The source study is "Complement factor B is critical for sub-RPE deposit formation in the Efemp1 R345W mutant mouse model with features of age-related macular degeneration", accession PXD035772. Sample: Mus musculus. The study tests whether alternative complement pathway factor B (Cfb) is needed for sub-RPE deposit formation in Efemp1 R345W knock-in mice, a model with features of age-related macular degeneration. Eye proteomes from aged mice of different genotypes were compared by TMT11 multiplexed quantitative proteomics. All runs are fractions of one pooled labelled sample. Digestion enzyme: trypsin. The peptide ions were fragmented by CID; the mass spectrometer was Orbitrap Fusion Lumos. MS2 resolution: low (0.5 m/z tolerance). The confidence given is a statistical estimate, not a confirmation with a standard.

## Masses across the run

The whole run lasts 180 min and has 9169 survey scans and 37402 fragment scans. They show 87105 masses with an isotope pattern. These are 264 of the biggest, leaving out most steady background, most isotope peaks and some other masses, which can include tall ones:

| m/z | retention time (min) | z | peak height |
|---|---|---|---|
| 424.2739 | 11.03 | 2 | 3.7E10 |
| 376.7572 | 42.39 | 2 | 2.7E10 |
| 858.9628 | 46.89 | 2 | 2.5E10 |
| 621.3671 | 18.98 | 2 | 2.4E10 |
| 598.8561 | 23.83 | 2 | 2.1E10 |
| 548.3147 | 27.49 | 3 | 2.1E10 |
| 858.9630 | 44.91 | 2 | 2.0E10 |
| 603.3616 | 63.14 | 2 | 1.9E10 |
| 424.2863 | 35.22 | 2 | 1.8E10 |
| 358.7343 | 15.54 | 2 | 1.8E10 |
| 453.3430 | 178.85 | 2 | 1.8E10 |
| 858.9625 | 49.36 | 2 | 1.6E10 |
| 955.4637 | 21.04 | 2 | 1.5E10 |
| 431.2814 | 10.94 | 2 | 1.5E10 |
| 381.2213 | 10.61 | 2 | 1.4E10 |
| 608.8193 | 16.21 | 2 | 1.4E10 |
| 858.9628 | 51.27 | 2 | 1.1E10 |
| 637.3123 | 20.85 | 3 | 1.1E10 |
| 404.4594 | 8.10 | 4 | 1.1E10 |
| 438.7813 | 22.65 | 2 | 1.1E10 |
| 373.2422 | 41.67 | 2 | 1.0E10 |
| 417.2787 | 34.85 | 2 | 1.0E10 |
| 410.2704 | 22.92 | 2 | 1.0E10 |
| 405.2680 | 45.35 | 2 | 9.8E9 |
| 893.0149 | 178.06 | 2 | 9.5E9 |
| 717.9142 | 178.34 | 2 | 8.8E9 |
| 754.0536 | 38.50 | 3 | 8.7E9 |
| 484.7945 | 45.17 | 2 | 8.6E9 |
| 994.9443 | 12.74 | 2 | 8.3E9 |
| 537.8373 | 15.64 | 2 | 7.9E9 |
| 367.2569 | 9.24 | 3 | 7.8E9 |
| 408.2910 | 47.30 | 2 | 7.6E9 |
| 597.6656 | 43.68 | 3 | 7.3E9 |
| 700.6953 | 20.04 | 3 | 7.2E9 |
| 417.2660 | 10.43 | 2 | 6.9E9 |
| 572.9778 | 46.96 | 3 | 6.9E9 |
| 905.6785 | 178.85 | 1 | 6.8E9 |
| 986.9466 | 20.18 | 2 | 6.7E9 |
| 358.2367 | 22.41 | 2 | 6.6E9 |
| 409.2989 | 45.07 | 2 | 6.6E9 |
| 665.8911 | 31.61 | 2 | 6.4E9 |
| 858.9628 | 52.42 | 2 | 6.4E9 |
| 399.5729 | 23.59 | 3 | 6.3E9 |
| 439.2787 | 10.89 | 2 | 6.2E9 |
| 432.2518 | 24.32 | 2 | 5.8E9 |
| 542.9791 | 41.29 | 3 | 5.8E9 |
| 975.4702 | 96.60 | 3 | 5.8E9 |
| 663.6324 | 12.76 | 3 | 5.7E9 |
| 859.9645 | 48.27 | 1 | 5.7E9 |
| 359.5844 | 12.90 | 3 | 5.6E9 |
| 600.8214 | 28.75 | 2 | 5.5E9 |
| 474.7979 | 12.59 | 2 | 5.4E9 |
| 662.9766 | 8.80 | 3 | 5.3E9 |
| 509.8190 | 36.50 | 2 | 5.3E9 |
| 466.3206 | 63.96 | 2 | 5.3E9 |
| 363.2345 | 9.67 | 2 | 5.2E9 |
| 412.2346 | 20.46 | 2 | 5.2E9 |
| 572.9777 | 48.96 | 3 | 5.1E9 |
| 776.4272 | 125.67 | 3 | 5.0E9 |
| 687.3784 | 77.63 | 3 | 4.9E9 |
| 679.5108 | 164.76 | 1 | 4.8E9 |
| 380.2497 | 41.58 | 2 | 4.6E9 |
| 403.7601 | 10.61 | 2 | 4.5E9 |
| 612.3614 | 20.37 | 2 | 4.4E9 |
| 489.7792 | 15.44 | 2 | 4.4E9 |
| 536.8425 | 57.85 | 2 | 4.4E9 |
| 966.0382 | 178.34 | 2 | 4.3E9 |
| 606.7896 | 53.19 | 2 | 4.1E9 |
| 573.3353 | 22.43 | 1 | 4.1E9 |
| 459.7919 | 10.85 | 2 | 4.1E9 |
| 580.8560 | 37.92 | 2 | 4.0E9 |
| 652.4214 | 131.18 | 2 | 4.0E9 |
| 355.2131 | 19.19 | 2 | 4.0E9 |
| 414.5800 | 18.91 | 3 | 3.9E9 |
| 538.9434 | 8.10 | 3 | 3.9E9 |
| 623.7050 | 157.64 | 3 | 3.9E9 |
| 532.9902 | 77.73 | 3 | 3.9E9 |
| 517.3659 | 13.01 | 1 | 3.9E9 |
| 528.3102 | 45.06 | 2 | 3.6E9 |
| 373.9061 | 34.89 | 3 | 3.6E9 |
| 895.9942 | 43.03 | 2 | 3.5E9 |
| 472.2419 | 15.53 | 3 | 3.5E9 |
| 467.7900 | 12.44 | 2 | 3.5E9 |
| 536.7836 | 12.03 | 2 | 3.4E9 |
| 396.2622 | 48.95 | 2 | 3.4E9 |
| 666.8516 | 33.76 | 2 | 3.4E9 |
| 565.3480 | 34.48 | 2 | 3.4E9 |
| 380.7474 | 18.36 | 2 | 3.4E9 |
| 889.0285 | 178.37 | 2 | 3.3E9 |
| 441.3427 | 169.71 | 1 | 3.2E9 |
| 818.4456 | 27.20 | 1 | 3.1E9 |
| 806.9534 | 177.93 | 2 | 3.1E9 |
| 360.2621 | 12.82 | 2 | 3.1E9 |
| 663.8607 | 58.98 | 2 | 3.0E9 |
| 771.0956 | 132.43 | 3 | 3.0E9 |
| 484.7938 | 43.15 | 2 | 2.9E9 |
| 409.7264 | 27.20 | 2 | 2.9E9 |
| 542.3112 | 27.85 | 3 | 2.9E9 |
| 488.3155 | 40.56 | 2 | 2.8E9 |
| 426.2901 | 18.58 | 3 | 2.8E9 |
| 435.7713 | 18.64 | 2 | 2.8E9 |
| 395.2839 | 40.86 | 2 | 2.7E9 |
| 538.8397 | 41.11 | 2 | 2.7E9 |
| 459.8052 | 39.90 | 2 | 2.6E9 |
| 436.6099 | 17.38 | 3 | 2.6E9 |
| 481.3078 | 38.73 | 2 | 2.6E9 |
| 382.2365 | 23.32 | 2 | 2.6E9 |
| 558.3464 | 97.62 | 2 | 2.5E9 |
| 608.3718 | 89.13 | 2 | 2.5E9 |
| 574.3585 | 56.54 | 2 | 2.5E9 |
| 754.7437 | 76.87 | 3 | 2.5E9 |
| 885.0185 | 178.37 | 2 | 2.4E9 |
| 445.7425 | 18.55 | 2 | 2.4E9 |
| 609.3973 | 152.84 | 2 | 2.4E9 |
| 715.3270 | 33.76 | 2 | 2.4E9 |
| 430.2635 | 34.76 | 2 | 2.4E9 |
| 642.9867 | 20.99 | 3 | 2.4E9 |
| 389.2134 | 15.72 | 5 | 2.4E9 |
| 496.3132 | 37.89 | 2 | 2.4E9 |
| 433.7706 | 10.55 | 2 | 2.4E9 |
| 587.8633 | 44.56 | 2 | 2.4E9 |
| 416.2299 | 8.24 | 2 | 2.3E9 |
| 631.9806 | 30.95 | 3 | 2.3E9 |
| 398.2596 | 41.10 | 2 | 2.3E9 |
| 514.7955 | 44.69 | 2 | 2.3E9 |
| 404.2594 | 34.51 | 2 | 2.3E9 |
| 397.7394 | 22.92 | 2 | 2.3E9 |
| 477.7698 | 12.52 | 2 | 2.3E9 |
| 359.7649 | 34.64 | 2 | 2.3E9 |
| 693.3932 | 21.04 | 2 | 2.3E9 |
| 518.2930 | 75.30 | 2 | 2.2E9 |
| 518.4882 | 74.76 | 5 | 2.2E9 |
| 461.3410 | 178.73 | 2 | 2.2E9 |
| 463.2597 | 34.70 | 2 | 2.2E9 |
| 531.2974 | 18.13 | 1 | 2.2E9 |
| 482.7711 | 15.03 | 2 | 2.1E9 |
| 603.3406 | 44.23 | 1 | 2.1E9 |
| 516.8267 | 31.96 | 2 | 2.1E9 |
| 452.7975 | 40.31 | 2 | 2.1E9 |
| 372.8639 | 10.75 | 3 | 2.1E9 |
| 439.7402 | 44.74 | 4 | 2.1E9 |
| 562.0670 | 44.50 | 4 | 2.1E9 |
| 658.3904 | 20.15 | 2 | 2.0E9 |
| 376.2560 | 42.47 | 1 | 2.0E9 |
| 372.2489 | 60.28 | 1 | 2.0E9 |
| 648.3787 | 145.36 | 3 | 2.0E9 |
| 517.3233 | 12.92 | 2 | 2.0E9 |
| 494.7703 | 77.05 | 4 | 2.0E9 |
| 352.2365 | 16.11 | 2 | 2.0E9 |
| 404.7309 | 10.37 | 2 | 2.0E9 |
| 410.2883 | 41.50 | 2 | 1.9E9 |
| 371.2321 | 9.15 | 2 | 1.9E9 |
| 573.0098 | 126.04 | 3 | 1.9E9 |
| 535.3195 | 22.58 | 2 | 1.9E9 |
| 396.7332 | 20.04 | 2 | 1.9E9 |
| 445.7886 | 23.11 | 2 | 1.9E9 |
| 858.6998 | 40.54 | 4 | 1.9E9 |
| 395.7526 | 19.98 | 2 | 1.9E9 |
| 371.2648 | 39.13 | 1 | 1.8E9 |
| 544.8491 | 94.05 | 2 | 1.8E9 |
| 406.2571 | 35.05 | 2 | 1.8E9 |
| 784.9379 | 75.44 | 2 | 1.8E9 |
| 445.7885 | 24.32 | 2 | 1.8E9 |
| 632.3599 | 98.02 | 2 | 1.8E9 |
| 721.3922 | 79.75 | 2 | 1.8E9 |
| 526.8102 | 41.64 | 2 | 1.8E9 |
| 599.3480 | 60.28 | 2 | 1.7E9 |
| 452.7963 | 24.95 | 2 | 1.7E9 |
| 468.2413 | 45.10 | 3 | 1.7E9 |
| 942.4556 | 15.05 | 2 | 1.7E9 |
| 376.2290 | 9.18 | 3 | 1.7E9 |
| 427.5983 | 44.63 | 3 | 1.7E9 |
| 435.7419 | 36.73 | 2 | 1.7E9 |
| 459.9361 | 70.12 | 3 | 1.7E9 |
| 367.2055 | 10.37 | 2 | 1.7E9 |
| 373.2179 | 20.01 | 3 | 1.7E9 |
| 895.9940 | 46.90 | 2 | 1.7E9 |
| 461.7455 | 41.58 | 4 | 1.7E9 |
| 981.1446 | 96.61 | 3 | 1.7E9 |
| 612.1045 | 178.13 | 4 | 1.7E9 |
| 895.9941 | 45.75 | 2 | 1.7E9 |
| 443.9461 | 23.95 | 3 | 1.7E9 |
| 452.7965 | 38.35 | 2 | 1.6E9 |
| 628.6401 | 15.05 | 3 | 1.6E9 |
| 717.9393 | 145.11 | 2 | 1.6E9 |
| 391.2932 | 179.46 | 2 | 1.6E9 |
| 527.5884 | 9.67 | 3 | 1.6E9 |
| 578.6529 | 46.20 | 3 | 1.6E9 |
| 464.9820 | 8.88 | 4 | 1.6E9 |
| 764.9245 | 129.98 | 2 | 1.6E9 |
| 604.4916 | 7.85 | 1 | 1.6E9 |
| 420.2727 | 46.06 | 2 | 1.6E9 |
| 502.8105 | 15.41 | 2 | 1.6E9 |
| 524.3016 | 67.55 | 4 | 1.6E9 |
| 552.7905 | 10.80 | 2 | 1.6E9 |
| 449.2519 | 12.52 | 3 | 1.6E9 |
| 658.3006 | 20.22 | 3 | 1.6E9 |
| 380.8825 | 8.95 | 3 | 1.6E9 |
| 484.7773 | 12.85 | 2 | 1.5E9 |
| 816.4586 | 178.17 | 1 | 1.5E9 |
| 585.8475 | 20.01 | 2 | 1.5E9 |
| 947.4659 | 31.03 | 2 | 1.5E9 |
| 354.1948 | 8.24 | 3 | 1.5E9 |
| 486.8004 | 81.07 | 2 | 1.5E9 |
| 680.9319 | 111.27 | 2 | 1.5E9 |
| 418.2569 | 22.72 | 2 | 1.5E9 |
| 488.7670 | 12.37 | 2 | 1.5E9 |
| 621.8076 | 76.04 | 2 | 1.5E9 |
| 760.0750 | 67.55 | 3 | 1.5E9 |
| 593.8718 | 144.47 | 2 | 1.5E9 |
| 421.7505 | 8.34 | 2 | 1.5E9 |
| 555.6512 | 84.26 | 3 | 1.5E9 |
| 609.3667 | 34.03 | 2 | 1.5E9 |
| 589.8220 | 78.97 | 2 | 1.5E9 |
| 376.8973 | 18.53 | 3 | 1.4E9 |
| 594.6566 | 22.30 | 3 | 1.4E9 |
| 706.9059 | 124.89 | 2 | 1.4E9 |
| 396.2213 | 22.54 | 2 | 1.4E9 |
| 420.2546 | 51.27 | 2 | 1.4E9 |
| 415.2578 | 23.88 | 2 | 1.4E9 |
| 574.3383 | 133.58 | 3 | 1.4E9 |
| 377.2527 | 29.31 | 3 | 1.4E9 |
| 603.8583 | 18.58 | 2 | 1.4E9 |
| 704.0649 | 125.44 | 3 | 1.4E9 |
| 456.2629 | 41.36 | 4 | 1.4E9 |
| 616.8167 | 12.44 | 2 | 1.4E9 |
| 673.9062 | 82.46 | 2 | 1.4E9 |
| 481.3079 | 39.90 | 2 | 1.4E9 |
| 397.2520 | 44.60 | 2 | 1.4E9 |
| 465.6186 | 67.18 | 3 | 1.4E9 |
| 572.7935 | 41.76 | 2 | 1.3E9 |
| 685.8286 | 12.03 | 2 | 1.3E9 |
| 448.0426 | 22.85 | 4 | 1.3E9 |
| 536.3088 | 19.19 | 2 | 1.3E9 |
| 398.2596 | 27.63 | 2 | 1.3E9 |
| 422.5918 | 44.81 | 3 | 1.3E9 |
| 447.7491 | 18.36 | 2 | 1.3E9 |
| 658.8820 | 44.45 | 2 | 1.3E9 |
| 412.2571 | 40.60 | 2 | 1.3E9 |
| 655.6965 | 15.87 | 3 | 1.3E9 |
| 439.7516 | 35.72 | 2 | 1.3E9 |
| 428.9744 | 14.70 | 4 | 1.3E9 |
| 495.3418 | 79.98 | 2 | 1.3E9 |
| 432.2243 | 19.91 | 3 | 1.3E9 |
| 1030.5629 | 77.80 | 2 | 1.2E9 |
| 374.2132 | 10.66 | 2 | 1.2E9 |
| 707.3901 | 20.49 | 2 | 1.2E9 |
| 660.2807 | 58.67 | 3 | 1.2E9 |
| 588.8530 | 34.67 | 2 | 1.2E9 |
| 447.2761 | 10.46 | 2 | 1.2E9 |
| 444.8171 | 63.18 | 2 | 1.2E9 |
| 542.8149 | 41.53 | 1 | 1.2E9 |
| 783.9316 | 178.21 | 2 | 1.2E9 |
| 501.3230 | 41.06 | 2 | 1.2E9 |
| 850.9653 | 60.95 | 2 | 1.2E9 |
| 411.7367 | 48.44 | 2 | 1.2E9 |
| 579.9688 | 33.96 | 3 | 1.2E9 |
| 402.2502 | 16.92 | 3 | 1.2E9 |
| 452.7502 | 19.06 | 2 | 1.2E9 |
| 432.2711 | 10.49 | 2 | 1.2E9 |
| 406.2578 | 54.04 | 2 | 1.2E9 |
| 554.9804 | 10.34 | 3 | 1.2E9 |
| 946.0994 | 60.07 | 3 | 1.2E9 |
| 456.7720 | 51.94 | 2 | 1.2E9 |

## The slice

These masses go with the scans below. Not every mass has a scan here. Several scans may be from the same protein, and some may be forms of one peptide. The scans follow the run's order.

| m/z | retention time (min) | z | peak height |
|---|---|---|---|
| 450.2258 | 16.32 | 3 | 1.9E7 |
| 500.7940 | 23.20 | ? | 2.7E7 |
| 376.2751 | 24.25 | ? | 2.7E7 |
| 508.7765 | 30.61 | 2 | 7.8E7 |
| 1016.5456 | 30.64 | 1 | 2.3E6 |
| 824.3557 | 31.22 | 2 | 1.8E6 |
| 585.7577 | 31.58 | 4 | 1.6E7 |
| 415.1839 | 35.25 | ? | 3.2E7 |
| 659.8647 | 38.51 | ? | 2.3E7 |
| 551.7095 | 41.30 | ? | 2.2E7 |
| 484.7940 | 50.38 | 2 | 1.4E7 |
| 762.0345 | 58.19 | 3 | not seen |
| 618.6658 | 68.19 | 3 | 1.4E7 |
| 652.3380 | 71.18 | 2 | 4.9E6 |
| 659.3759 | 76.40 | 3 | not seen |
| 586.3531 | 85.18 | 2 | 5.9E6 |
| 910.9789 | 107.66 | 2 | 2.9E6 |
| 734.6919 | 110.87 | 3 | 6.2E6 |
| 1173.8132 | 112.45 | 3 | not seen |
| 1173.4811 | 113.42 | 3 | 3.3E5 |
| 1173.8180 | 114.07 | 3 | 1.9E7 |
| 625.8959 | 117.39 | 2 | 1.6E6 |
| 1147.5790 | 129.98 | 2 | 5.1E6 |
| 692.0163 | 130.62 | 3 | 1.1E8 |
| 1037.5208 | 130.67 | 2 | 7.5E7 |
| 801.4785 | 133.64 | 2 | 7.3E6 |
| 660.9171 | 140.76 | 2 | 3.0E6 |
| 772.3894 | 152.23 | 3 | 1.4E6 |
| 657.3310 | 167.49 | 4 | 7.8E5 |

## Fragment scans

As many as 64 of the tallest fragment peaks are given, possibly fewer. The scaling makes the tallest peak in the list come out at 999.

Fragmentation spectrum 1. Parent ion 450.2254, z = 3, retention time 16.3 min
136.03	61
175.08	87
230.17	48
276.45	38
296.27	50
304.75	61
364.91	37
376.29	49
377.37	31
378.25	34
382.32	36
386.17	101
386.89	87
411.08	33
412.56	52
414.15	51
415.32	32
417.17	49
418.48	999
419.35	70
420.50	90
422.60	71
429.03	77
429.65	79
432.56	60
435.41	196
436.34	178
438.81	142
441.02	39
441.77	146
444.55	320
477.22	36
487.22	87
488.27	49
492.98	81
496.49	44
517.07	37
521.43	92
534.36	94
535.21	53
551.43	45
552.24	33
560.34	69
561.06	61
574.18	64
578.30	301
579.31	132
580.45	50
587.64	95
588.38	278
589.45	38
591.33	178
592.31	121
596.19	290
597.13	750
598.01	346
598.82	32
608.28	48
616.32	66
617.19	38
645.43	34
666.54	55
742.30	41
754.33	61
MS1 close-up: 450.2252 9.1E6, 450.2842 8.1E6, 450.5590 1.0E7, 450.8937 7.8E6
Possible peptides:
1. [TMT6plex]-STC[Carbamidomethyl]YGGYRR (99%)
Peak assignments: 418.48 (b2), 444.55 (prec-18(3+)), 578.30 (b3), 591.33 (y5-17), 579.31 (b3 isotope), 386.17 (y6(2+)), 587.64 (b8(2+)), 175.08 (y1), 419.35 (b2 isotope), 304.75 (y5(2+)), 136.03 (imm Y), 608.28 (y5), 551.43 (y4)

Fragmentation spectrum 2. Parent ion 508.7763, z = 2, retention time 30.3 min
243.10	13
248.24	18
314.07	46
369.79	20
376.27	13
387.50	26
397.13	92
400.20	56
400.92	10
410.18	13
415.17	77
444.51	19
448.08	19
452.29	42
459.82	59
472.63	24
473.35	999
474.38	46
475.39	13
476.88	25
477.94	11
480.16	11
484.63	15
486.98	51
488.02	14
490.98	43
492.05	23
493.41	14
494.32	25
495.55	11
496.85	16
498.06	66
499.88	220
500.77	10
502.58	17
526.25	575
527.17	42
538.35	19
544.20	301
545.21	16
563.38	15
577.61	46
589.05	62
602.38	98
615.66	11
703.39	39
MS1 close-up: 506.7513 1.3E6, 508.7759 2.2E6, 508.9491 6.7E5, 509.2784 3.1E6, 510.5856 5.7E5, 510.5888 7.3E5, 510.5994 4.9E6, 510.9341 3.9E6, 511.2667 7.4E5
Possible peptides:
1. [Acetyl]-AEATEPK[TMT6plex] (99%)
Peak assignments: 473.35 (y2), 526.25 (b5-18), 544.20 (b5), 499.88 (prec-18(2+)), 602.38 (y3), 397.13 (b4-18), 415.17 (b4), 474.38 (y2 isotope), 314.07 (b3), 527.17 (b5-18 isotope), 452.29 (y6(2+)), 703.39 (y4), 545.21 (b5 isotope)

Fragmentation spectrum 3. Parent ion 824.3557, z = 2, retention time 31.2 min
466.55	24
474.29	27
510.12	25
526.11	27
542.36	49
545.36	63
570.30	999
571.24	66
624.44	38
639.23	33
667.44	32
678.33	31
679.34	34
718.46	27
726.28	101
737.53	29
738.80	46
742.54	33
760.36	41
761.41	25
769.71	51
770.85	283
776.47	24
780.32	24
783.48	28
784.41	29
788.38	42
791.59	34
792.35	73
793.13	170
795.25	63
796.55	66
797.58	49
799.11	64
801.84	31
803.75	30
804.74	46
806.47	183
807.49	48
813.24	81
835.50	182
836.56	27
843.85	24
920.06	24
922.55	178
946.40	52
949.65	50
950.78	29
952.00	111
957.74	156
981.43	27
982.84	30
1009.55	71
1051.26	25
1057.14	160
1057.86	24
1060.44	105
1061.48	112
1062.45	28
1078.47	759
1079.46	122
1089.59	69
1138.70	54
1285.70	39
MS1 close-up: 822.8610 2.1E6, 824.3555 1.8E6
Possible peptides:
1. [TMT6plex]-GGPEPPASSEM[Oxidation]DDN (99%)
Peak assignments: 570.30 (b4), 1078.47 (y10), 835.50 (b7), 922.55 (b8), 1079.46 (y10 isotope), 1061.48 (y10-17), 1060.44 (y10-18), 726.28 (y6), 813.24 (y7), 1009.55 (b9), 571.24 (b4 isotope), 795.25 (y7-18), 1138.70 (b10), 542.36 (a4), 1285.70 (b11), 639.23 (y5), 667.44 (b5), 1062.45 (y10-17 isotope), 836.56 (b7 isotope), 981.43 (y9), 510.12 (y4)

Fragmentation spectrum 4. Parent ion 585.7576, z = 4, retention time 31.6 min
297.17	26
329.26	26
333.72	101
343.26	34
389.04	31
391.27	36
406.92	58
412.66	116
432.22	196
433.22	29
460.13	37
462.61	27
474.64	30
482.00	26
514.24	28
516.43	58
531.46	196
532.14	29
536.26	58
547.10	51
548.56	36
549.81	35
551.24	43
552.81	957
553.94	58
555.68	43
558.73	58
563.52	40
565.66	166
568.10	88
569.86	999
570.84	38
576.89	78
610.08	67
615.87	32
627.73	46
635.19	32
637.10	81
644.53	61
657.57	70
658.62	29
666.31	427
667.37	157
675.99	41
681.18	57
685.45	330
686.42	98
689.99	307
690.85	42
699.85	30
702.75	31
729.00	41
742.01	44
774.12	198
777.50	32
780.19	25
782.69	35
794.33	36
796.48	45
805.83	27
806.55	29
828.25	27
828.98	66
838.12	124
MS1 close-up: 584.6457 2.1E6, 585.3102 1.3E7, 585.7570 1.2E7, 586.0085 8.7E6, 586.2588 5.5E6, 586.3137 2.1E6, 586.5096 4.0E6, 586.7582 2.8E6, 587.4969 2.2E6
Possible peptides:
1. [TMT6plex]-AW[Trp->Kynurenin]GHPC[Carbamidomethyl]EM[Oxidation]C[Carbamidomethyl]PAQPHPC[Carbamidomethyl]R (85%)
2. anything else (15%)
Peak assignments: 552.81 (y13(3+)), 666.31 (y5), 685.45 (b4), 689.99 (b9(2+)), 774.12 (b11(2+)), 432.22 (y3), 838.12 (b12(2+)), 333.72 (y5(2+)), 686.42 (b4 isotope), 637.10 (b14(3+)), 794.33 (y6), 433.22 (y3 isotope)

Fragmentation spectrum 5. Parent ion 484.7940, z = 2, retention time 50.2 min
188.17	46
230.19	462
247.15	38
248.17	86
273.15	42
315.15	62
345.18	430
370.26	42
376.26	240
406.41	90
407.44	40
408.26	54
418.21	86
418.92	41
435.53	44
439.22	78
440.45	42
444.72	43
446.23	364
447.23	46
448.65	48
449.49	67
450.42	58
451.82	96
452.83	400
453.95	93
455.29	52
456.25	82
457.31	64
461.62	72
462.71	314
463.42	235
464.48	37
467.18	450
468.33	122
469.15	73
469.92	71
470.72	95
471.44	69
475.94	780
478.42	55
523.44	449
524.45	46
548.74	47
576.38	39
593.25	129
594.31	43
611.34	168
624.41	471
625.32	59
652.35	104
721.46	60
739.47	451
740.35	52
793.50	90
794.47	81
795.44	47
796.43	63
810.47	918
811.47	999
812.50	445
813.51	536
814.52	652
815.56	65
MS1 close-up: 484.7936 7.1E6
Possible peptides: none found

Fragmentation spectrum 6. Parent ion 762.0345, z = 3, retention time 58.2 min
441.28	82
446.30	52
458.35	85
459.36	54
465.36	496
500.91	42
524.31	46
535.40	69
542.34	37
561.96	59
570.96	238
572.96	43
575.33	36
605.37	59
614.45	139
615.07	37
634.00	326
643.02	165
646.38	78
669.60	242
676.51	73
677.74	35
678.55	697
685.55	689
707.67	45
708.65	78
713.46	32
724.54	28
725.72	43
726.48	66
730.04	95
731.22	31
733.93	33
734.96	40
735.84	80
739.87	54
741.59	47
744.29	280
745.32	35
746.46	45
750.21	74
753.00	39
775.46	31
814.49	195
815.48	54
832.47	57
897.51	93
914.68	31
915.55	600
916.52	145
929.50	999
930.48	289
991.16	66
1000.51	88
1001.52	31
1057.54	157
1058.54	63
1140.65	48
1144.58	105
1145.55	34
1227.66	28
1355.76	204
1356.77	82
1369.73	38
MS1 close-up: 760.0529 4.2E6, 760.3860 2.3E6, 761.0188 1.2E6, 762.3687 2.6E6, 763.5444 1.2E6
Possible peptides:
1. [TMT6plex]-TGPEAETPGASGAPGEAEAAER (99%)
Peak assignments: 929.50 (y9), 678.55 (b13(2+)), 685.55 (y15(2+)), 915.55 (b7), 465.36 (y9(2+)), 634.00 (b12-18(2+)), 930.48 (y9 isotope), 669.60 (b13-18(2+)), 570.96 (b10(2+)), 1355.76 (b13), 814.49 (b6), 643.02 (b12(2+)), 1057.54 (y11), 916.52 (b7 isotope), 614.45 (b4), 1144.58 (y12), 897.51 (b7-18), 1000.51 (y10), 458.35 (b7(2+)), 1356.77 (b13 isotope), 735.84 (y16(2+)), 646.38 (y6), 991.16 (b20(2+)), 1058.54 (y11 isotope), 605.37 (b11-18(2+)), 832.47 (y8), 446.30 (y4), 1140.65 (b10), 746.46 (b15-18(2+)), 572.96 (y12(2+)), 500.91 (y10(2+)), 1369.73 (y15), 575.33 (y5), 1145.55 (y12 isotope), 1001.52 (y10 isotope), 775.46 (y7), 1227.66 (b11)

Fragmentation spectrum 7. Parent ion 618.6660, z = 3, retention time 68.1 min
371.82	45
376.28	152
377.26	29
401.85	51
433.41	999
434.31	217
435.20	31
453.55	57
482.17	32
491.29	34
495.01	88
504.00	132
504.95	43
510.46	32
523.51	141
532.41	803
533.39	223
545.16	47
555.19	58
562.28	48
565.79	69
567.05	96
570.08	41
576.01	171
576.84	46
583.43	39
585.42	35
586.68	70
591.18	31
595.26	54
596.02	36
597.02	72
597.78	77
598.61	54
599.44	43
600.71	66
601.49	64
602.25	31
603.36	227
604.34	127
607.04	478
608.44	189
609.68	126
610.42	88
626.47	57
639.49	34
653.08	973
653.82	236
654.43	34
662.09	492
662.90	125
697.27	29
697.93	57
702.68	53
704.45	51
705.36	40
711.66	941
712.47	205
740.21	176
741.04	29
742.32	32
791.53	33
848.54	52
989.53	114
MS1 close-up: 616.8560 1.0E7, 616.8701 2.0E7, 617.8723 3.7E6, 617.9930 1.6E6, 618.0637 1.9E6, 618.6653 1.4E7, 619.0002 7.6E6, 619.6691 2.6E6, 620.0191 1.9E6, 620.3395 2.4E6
Possible peptides:
1. [TMT6plex]-DHIM[Oxidation]YTGSTAVGK[TMT6plex] (99%)
Peak assignments: 433.41 (y2), 653.08 (b10-18(2+)), 711.66 (b11(2+)), 532.41 (y3), 662.09 (b10(2+)), 603.36 (y4), 533.39 (y3 isotope), 434.31 (y2 isotope), 740.21 (b12(2+)), 576.01 (b8(2+)), 376.28 (y1), 523.51 (b7-18(2+)), 504.00 (b6(2+)), 567.05 (b8-18(2+)), 495.01 (b6-18(2+)), 626.47 (b9(2+)), 595.26 (b3), 848.54 (y7), 704.45 (y5), 791.53 (y6), 742.32 (b4), 482.17 (b2), 377.26 (y1 isotope)

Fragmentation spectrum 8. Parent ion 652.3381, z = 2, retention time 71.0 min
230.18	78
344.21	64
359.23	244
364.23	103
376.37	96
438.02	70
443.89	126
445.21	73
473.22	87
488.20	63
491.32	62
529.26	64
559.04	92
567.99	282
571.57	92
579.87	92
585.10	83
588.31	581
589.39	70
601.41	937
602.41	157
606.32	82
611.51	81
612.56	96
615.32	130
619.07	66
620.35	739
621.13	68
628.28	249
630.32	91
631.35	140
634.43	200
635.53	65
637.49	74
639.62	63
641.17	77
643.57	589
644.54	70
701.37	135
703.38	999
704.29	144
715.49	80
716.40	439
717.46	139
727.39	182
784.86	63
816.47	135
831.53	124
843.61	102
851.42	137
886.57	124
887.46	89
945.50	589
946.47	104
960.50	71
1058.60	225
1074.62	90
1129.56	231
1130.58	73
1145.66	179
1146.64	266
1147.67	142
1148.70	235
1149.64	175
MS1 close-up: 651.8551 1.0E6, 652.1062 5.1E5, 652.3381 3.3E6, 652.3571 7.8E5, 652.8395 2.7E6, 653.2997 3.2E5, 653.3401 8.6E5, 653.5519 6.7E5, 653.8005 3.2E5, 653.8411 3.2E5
Possible peptides:
1. [TMT6plex]-NEDDLELAR (99%)
Peak assignments: 703.38 (b4), 601.41 (y5), 945.50 (b6), 643.57 (prec-18(2+)), 588.31 (b3), 716.40 (y6), 359.23 (y3), 1129.56 (b8), 1058.60 (b7), 602.41 (y5 isotope), 704.29 (b4 isotope), 717.46 (y6 isotope), 816.47 (b5), 831.53 (y7), 946.47 (b6 isotope), 473.22 (b2), 1130.58 (b8 isotope), 445.21 (a2), 960.50 (y8), 589.39 (b3 isotope), 344.21 (b1), 488.20 (y4)

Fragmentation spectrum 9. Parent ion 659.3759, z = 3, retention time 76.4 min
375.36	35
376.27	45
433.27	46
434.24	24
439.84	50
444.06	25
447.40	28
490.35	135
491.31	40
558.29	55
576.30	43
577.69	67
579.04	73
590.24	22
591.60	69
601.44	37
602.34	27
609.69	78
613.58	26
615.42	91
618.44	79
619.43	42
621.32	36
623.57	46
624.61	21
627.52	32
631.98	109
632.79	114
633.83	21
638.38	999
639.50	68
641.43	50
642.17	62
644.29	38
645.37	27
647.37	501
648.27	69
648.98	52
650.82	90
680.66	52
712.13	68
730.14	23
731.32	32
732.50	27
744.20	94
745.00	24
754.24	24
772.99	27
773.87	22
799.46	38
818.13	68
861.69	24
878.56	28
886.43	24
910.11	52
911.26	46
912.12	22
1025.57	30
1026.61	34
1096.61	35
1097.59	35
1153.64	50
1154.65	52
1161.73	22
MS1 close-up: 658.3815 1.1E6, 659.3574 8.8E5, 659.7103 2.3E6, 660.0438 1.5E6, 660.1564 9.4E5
Possible peptides:
1. [TMT6plex]-RHLIEM[Oxidation]GYLQGGK[TMT6plex] (90%)
Peak assignments: 490.35 (y3), 744.20 (b10(2+)), 433.27 (y2), 376.27 (y1), 491.31 (y3 isotope), 1025.57 (b6), 878.56 (b5)

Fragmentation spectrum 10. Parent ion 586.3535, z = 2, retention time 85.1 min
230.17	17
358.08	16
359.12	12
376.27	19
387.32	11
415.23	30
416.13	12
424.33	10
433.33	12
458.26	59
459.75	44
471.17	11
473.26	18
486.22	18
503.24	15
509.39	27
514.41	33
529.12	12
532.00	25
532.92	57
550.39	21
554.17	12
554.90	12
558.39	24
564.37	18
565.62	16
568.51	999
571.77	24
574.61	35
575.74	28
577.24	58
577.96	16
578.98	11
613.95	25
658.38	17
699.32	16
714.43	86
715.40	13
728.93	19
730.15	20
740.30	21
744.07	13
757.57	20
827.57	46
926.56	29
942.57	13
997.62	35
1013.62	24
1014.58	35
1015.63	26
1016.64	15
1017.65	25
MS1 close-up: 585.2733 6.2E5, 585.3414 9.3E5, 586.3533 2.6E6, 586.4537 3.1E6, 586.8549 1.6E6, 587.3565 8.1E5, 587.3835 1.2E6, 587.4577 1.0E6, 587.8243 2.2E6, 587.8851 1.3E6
Possible peptides:
1. [TMT6plex]-GQVAELVAR (98%)
Peak assignments: 568.51 (b4-17), 714.43 (b5), 458.26 (y4), 827.57 (b6), 997.62 (b8), 514.41 (b3), 415.23 (b2), 926.56 (b7), 757.57 (y7), 715.40 (b5 isotope)

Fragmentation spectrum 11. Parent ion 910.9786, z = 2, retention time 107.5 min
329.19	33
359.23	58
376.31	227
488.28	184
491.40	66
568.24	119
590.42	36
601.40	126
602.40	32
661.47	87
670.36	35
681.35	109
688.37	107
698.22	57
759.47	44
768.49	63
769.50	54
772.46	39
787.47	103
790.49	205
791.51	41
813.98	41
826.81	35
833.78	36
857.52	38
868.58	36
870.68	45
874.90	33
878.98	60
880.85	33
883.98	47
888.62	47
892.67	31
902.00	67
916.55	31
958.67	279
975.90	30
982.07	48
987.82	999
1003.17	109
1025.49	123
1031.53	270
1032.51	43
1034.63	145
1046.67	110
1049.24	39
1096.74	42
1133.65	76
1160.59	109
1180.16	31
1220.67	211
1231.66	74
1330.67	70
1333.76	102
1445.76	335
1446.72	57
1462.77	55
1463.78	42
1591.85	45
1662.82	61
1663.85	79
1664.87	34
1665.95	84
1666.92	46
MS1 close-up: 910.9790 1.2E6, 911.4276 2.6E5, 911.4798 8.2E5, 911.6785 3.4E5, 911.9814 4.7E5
Possible peptides:
1. [TMT6plex]-EEISVEDEAVDK[TMT6plex] (99%)
Peak assignments: 1445.76 (b11), 1031.53 (b7), 376.31 (y1), 1220.67 (y9), 790.49 (y5), 488.28 (b2), 1034.63 (y7), 601.40 (b3), 1160.59 (b8), 688.37 (b4), 787.47 (b5), 1333.76 (y10), 661.47 (y4), 1133.65 (y8), 1231.66 (b9), 1330.67 (b10), 902.00 (prec-18(2+)), 491.40 (y2), 359.23 (b1), 1446.72 (b11 isotope), 1462.77 (y11), 759.47 (a5), 1032.51 (b7 isotope), 1463.78 (y11 isotope), 791.51 (y5 isotope), 772.46 (y5-18), 590.42 (y3), 670.36 (b4-18), 602.40 (b3 isotope), 916.55 (b6)

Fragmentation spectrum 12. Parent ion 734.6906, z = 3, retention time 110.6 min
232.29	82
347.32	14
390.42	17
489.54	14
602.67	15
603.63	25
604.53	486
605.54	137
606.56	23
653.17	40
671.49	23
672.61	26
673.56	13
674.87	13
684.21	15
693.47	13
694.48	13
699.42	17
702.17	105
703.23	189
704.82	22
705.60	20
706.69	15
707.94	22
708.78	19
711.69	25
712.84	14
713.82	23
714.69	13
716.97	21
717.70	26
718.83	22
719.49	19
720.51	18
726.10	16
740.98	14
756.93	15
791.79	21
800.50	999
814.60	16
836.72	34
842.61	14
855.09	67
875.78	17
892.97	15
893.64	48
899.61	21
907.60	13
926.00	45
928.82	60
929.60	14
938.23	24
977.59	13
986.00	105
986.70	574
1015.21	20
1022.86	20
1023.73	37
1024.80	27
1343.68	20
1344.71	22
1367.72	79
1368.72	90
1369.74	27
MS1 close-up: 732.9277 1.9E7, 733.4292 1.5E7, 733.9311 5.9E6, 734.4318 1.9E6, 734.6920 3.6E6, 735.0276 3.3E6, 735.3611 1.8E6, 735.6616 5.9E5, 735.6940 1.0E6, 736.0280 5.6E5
Possible peptides:
1. [TMT6plex]-C[Carbamidomethyl]VDVRPGYC[Carbamidomethyl]YTALAN[Deamidated]GR (95%)
Peak assignments: 604.53 (b3), 703.23 (y7 or b4), 605.54 (b3 isotope), 986.00 (b15(2+)), 232.29 (y2), 836.72 (b12(2+)), 672.61 (y12(2+)), 1343.68 (y12)

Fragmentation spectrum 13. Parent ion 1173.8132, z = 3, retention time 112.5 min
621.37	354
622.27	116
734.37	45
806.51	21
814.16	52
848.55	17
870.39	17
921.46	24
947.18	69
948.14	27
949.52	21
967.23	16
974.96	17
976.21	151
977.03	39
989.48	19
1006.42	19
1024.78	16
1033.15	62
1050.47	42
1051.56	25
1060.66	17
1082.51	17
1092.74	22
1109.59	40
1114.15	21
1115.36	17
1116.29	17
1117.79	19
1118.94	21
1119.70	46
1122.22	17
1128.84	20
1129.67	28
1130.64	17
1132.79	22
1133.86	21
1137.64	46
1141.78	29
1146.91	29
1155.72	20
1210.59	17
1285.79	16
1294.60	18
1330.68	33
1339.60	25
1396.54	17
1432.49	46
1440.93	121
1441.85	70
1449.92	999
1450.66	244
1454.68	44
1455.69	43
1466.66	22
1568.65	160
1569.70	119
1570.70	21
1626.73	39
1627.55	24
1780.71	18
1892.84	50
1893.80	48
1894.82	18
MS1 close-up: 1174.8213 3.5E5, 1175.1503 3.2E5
Possible peptides:
1. [TMT6plex]-SC[Carbamidomethyl]TDIDEC[Carbamidomethyl]EDNPN[Deamidated]IC[Carbamidomethyl]DGGQC[Carbamidomethyl]TNIPGEYR (65%)
2. [TMT6plex]-SC[Carbamidomethyl]TDIDEC[Carbamidomethyl]EDN[Deamidated]PNIC[Carbamidomethyl]DGGQC[Carbamidomethyl]TNIPGEYR (35%)
Same sequence; the site is what is uncertain.
Peak assignments, taking the likeliest candidate: 1449.92 (b23(2+)), 621.37 (y5), 1568.65 (b11), 976.21 (y17(2+)), 1440.93 (b23-18(2+)), 1569.70 (b11 isotope), 622.27 (y5 isotope), 814.16 (y14(2+)), 734.37 (y6), 1454.68 (b10), 1455.69 (b10 isotope), 1050.47 (b7), 1109.59 (y9), 1626.73 (y14), 1339.60 (b9), 1051.56 (b7 isotope), 921.46 (b6), 1627.55 (y14 isotope), 1466.66 (y13), 949.52 (y8), 806.51 (b5), 1155.72 (y20(2+)), 1780.71 (b13), 1294.60 (y11), 1210.59 (b8)

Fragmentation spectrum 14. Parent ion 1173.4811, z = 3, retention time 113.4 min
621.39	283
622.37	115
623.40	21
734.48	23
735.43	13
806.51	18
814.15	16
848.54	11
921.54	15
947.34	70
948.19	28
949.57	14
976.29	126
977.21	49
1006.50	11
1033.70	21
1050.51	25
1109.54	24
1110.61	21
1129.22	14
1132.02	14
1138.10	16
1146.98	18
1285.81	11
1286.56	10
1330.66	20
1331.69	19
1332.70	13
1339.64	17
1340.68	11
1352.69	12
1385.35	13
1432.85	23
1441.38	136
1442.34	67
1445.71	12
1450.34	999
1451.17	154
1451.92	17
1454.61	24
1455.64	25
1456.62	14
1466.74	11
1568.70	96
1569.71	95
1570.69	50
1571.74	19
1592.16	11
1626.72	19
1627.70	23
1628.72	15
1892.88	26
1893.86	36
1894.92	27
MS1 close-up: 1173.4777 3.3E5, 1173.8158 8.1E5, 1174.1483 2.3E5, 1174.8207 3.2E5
Possible peptides:
1. [TMT6plex]-SC[Carbamidomethyl]TDIDEC[Carbamidomethyl]EDNPNIC[Carbamidomethyl]DGGQC[Carbamidomethyl]TNIPGEYR (90%)
Peak assignments: 621.39 (y5), 976.29 (y17(2+)), 622.37 (y5 isotope), 1568.70 (b11), 1569.71 (b11 isotope), 1893.86 (b14 isotope), 1892.88 (b14), 1455.64 (b10 isotope), 1050.51 (b7), 1109.54 (y9), 1454.61 (b10), 734.48 (y6), 1627.70 (y14 isotope), 1110.61 (y9 isotope), 1626.72 (y14), 806.51 (b5), 1339.64 (b9), 921.54 (b6), 735.43 (y6 isotope), 1340.68 (b9 isotope)

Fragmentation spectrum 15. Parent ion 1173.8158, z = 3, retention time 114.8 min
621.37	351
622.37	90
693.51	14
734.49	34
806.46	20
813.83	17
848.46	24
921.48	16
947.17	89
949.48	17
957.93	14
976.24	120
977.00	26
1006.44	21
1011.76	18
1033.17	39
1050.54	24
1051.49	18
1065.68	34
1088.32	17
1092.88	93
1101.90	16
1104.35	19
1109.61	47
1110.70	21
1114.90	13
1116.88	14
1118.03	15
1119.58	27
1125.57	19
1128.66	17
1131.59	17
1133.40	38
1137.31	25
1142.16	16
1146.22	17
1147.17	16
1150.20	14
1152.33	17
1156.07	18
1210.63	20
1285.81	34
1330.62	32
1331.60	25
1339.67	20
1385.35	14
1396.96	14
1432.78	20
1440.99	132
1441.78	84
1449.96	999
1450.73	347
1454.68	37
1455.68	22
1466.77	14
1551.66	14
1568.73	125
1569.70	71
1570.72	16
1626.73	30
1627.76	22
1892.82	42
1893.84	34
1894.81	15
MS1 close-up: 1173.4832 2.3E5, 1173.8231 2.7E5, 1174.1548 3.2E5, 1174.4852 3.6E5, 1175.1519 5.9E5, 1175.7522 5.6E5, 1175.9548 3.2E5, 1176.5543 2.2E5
Possible peptides:
1. [TMT6plex]-SC[Carbamidomethyl]TDIDEC[Carbamidomethyl]EDN[Deamidated]PNIC[Carbamidomethyl]DGGQC[Carbamidomethyl]TNIPGEYR (40%)
2. [TMT6plex]-SC[Carbamidomethyl]TDIDEC[Carbamidomethyl]EDNPNIC[Carbamidomethyl]DGGQC[Carbamidomethyl]TNIPGEYR selected as M+1 (30%)
3. [TMT6plex]-SC[Carbamidomethyl]TDIDEC[Carbamidomethyl]EDNPN[Deamidated]IC[Carbamidomethyl]DGGQC[Carbamidomethyl]TNIPGEYR (25%)
Peak assignments, taking the likeliest candidate: 1449.96 (b23(2+)), 621.37 (y5), 1440.99 (b23-18(2+)), 976.24 (y17(2+)), 622.37 (y5 isotope), 947.17 (b14(2+)), 1569.70 (b11), 1109.61 (y9), 1454.68 (b10), 734.49 (y6), 1626.73 (y14), 1050.54 (b7), 848.46 (y7), 1455.68 (b10 isotope), 1627.76 (y14 isotope), 1110.70 (y9 isotope), 1210.63 (b8), 1339.67 (b9), 1051.49 (b7 isotope), 1570.72 (b11 isotope)

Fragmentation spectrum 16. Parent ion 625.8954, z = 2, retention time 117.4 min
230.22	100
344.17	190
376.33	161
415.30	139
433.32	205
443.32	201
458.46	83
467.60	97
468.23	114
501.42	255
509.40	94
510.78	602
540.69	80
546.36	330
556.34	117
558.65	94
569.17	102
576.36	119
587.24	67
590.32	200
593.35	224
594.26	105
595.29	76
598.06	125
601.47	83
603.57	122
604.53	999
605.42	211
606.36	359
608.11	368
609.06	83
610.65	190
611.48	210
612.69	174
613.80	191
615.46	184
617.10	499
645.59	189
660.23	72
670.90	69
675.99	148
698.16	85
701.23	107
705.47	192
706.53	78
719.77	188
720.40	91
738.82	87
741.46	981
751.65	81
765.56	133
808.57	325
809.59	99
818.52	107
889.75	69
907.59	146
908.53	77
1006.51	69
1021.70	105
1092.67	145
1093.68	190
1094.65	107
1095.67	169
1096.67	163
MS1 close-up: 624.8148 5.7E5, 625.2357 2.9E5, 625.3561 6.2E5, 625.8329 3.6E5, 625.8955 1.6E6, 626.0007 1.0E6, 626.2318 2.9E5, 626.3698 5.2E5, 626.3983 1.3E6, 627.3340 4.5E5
Possible peptides:
1. [TMT6plex]-NVYVLGK[TMT6plex] (99%)
Peak assignments: 617.10 (prec-18(2+)), 606.36 (b3), 546.36 (y3), 808.57 (y5), 433.32 (y2), 443.32 (b2), 705.47 (b4), 344.17 (b1), 645.59 (y4), 376.33 (y1), 907.59 (y6), 415.30 (a2 or y2-18), 818.52 (b5), 809.59 (y5 isotope), 706.53 (b4 isotope), 908.53 (y6 isotope), 889.75 (y6-18)

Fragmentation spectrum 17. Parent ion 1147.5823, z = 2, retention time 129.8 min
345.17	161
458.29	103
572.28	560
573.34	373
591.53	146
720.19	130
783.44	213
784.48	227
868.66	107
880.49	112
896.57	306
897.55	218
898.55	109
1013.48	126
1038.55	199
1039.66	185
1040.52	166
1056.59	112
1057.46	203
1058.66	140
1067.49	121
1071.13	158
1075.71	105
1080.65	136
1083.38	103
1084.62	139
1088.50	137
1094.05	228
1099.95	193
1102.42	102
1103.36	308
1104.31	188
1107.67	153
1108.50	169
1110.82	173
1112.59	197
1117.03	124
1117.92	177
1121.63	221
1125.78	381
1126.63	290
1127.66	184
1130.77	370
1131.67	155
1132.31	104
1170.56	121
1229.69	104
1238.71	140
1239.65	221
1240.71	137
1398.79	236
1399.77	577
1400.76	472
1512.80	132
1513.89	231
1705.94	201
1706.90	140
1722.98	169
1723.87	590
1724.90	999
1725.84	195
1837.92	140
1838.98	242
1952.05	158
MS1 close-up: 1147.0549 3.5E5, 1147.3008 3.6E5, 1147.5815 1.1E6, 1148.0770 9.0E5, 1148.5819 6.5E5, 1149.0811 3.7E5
Possible peptides:
1. [TMT6plex]-DLNPNIC[Carbamidomethyl]LSGTC[Carbamidomethyl]ENTK[TMT6plex] (99%)
Peak assignments: 572.28 (b3), 1125.78 (y8), 896.57 (b6), 1126.63 (y8 isotope), 1398.79 (y10), 1239.65 (b9-17), 897.55 (b6 isotope), 783.44 (b5), 1705.94 (y13-17), 1038.55 (y7 or b7-18), 1722.98 (y13), 1108.50 (y8-17), 345.17 (b1), 1107.67 (y8-18), 591.53 (y3), 1706.90 (y13-17 isotope), 1238.71 (y9), 1240.71 (b9-17 isotope), 880.49 (y5), 1056.59 (b7), 868.66 (a6), 458.29 (b2)

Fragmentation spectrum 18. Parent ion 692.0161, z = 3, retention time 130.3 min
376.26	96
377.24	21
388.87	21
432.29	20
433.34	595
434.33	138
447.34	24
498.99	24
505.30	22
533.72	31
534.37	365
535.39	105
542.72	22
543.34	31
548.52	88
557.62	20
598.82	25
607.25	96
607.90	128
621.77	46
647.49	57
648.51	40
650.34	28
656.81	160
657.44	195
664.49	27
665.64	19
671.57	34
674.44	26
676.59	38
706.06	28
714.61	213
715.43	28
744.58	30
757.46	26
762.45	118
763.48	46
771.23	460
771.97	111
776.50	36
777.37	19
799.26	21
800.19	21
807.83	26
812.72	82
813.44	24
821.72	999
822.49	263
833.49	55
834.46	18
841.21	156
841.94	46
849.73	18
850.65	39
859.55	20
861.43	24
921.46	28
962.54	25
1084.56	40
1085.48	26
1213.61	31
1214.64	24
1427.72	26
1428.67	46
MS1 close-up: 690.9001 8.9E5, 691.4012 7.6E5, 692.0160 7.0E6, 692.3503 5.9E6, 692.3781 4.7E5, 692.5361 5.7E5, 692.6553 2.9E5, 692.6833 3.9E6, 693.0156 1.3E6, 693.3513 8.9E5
Possible peptides:
1. [TMT6plex]-C[Carbamidomethyl]IC[Carbamidomethyl]NSGYEVDITGK[TMT6plex] (99%)
Peak assignments: 821.72 (b12(2+)), 433.34 (y2), 771.23 (b11(2+)), 534.37 (y3), 714.61 (b10(2+)), 656.81 (b9(2+)), 434.33 (y2 isotope), 762.45 (y5), 535.39 (y3 isotope), 376.26 (y1), 607.25 (b8(2+)), 647.49 (y4), 763.48 (y5 isotope), 1084.56 (b7), 1213.61 (b8), 533.72 (b7-18(2+)), 921.46 (b6), 1085.48 (b7 isotope), 1427.72 (b10), 1214.64 (b8 isotope), 861.43 (y6), 542.72 (b7(2+)), 377.24 (y1 isotope)

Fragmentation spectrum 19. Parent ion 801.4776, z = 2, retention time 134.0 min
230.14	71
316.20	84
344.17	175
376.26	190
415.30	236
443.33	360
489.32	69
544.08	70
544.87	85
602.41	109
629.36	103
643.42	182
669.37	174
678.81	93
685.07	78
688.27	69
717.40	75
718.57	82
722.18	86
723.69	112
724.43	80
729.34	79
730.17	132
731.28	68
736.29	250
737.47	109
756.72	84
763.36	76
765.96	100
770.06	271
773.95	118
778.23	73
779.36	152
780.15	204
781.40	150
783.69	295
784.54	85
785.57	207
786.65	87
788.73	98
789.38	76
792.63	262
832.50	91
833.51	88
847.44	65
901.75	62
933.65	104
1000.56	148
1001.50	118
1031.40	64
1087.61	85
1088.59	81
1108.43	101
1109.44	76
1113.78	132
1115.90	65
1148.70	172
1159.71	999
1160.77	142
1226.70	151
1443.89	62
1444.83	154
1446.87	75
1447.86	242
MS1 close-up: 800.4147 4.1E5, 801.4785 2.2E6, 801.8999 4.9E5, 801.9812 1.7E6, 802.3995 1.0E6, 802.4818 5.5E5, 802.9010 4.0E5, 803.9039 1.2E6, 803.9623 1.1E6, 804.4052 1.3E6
Possible peptides:
1. [TMT6plex]-GGVPETTELLK[TMT6plex] (99%)
Peak assignments: 1159.71 (y8), 443.33 (b3), 792.63 (prec-18(2+)), 415.30 (a3), 376.26 (y1), 344.17 (b2), 669.37 (b5), 1226.70 (b10), 1000.56 (b8), 1160.77 (y8 isotope), 1001.50 (b8 isotope), 602.41 (y3), 933.65 (y6), 832.50 (y5), 316.20 (a2), 489.32 (y2)

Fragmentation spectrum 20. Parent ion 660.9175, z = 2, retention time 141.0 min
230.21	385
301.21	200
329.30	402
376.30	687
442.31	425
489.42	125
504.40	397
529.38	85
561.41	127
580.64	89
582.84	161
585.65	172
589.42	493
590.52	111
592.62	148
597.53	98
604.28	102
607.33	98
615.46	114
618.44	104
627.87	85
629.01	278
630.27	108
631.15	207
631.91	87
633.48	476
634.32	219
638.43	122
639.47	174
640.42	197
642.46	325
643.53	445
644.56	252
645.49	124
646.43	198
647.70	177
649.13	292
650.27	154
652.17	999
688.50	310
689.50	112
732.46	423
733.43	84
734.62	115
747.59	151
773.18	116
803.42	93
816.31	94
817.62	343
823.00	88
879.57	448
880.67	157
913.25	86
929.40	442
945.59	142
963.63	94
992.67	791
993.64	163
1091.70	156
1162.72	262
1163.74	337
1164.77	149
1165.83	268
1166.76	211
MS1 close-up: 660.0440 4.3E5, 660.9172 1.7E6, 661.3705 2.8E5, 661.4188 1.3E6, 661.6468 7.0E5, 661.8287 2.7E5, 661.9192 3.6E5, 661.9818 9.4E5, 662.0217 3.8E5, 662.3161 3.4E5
Possible peptides:
1. [TMT6plex]-VLFVEQK[TMT6plex] (99%)
Peak assignments: 652.17 (prec-18(2+)), 992.67 (y6), 376.30 (y1), 589.42 (b3), 633.48 (y3), 879.57 (y5), 442.31 (b2), 732.46 (y4), 329.30 (b1), 504.40 (y2), 817.62 (b5), 688.50 (b4), 634.32 (y3 isotope), 301.21 (a1), 993.64 (y6 isotope), 880.67 (y5 isotope), 945.59 (b6), 561.41 (a3), 615.46 (y3-18), 689.50 (b4 isotope), 590.52 (b3 isotope), 733.43 (y4 isotope)

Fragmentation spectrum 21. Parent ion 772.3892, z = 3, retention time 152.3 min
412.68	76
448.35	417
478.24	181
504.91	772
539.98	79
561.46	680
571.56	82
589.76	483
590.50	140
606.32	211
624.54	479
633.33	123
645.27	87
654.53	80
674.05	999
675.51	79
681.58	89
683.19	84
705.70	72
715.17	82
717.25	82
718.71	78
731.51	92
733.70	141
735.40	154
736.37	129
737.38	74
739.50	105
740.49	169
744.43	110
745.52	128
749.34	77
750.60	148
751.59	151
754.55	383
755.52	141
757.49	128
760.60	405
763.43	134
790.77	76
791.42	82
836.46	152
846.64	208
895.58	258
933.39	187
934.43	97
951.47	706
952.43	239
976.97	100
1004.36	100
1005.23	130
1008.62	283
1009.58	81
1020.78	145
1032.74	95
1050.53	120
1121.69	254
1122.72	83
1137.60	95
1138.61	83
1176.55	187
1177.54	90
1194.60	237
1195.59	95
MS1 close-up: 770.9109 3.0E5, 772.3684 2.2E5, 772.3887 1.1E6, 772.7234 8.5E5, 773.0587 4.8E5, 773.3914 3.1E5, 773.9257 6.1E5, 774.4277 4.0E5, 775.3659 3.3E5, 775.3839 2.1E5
Possible peptides:
1. [TMT6plex]-TTTYQALLGSVDTEQDSTR (99%)
Peak assignments: 674.05 (b11-18(2+)), 504.91 (b7(2+)), 951.47 (y8), 561.46 (b8(2+)), 589.76 (b9(2+)), 624.54 (b10-18(2+)), 448.35 (b6(2+)), 1008.62 (b7), 895.58 (b6), 1121.69 (b8), 952.43 (y8 isotope), 1194.60 (y11), 606.32 (y5), 846.64 (b14-18(2+)), 478.24 (y4), 740.49 (b12(2+)), 735.40 (y6), 836.46 (y7), 1020.78 (b17(2+)), 633.33 (b10(2+)), 1050.53 (y9), 976.97 (b16(2+)), 1195.59 (y11 isotope), 1137.60 (y10), 731.51 (b12-18(2+)), 683.19 (b11(2+)), 1122.72 (b8 isotope), 1138.61 (y10 isotope), 1009.58 (b7 isotope), 654.53 (y12(2+)), 412.68 (b5(2+))

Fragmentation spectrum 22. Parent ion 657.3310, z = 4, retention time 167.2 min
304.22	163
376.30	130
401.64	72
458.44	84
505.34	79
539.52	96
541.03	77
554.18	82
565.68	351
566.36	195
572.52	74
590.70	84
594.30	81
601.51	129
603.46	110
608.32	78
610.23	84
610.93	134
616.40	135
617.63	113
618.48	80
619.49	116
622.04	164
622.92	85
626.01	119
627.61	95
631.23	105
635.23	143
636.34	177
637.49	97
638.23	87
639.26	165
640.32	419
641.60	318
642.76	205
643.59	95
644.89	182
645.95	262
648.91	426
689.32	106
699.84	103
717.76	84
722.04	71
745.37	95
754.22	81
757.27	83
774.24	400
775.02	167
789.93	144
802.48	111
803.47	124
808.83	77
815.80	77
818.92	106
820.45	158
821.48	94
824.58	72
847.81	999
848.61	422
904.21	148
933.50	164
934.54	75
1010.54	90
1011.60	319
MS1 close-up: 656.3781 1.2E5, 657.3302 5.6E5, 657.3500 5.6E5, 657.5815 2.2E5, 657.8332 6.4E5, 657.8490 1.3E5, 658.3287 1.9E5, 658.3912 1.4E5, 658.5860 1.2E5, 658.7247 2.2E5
Possible peptides:
1. [TMT6plex]-FIQDSIFGLC[Carbamidomethyl]PHM[Oxidation]TEDNK[TMT6plex] (90%)
Peak assignments: 847.81 (y12(2+)), 774.24 (y11(2+)), 565.68 (y12(3+)), 1011.60 (b15(2+)), 933.50 (b6), 820.45 (b5), 904.21 (y13(2+)), 376.30 (y1), 803.47 (b5-17), 626.01 (b9(2+)), 802.48 (b5-18), 745.37 (y10(2+) or b11-18(2+)), 821.48 (b5 isotope), 541.03 (b7(2+)), 934.54 (b6 isotope)

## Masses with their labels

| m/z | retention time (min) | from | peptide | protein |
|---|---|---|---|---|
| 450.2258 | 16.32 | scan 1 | [TMT6plex]-STC[Carbamidomethyl]YGGYRR | Fbn1 |
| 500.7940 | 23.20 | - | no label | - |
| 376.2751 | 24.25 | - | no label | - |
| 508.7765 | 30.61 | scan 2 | [Acetyl]-AEATEPK[TMT6plex] | Clic6 |
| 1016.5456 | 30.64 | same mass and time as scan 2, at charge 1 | [Acetyl]-AEATEPK[TMT6plex] | Clic6 |
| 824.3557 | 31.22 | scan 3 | [TMT6plex]-GGPEPPASSEM[Oxidation]DDN | Fbn1 |
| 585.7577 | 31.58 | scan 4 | [TMT6plex]-AW[Trp->Kynurenin]GHPC[Carbamidomethyl]EM[Oxidation]C[Carbamidomethyl]PAQPHPC[Carbamidomethyl]R | Fbn1 |
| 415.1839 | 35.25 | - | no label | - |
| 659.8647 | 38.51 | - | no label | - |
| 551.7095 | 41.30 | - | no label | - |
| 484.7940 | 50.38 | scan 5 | no label | - |
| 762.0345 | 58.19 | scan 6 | [TMT6plex]-TGPEAETPGASGAPGEAEAAER | Clic6 |
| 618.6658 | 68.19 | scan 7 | [TMT6plex]-DHIM[Oxidation]YTGSTAVGK[TMT6plex] | Aldh3a1 |
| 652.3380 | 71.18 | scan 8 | [TMT6plex]-NEDDLELAR | Daam2 |
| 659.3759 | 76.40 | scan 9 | [TMT6plex]-RHLIEM[Oxidation]GYLQGGK[TMT6plex] | Cmas |
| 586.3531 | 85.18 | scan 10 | [TMT6plex]-GQVAELVAR | Daam2 |
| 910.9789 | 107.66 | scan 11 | [TMT6plex]-EEISVEDEAVDK[TMT6plex] | Ganc |
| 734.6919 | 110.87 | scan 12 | [TMT6plex]-C[Carbamidomethyl]VDVRPGYC[Carbamidomethyl]YTALAN[Deamidated]GR | Fbn1 |
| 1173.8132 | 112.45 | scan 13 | [TMT6plex]-SC[Carbamidomethyl]TDIDEC[Carbamidomethyl]EDNPN[Deamidated]IC[Carbamidomethyl]DGGQC[Carbamidomethyl]TNIPGEYR (site uncertain) | Fbn1 |
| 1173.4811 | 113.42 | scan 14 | [TMT6plex]-SC[Carbamidomethyl]TDIDEC[Carbamidomethyl]EDNPNIC[Carbamidomethyl]DGGQC[Carbamidomethyl]TNIPGEYR | Fbn1 |
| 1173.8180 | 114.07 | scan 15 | [TMT6plex]-SC[Carbamidomethyl]TDIDEC[Carbamidomethyl]EDN[Deamidated]PNIC[Carbamidomethyl]DGGQC[Carbamidomethyl]TNIPGEYR (modification uncertain) | Fbn1 |
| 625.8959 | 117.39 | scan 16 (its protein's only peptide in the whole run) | [TMT6plex]-NVYVLGK[TMT6plex] | Srd5a3 (or a close relative) (rests on one peptide) |
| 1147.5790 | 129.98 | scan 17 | [TMT6plex]-DLNPNIC[Carbamidomethyl]LSGTC[Carbamidomethyl]ENTK[TMT6plex] | Fbn1 |
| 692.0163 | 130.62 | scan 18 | [TMT6plex]-C[Carbamidomethyl]IC[Carbamidomethyl]NSGYEVDITGK[TMT6plex] | Fbn1 |
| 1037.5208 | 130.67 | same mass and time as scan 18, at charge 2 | [TMT6plex]-C[Carbamidomethyl]IC[Carbamidomethyl]NSGYEVDITGK[TMT6plex] | Fbn1 |
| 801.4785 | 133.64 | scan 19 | [TMT6plex]-GGVPETTELLK[TMT6plex] | Aldh3a1 |
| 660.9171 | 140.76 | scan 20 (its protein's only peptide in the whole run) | [TMT6plex]-VLFVEQK[TMT6plex] | Mrpl33 (rests on one peptide) |
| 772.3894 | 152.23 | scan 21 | [TMT6plex]-TTTYQALLGSVDTEQDSTR | Ganc |
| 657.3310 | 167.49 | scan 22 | [TMT6plex]-FIQDSIFGLC[Carbamidomethyl]PHM[Oxidation]TEDNK[TMT6plex] | Pdia3 |

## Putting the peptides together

- Scans 1, 3, 4, 12, 13, 14, 15, 17 and 18: 7 peptides of Fibrillin-1 (Fbn1, Q61554). These scans cover residues 216-232, 328-344, 661-669, 750-763, 1237-1264, 1287-1302 and 2697-2710 of its 2873 residues.
- Scans 2 and 6: 2 peptides of Chloride intracellular channel protein 6 (Clic6, Q8BHB9). These scans cover residues 2-8 and 82-103 of its 596 residues.
- Scans 7 and 19: 2 peptides of Aldehyde dehydrogenase, dimeric NADP-preferring (Aldh3a1, P47739). These scans cover residues 168-178 and 182-194 of its 453 residues.
- Scans 8 and 10: 2 peptides of Disheveled-associated activator of morphogenesis 2 (Daam2, Q80U19). These scans cover residues 336-344 and 502-510 of its 1115 residues.
- Scans 11 and 21: 2 peptides of Neutral alpha-glucosidase C (Ganc, Q8BVW0). These scans cover residues 7-18 and 40-58 of its 898 residues.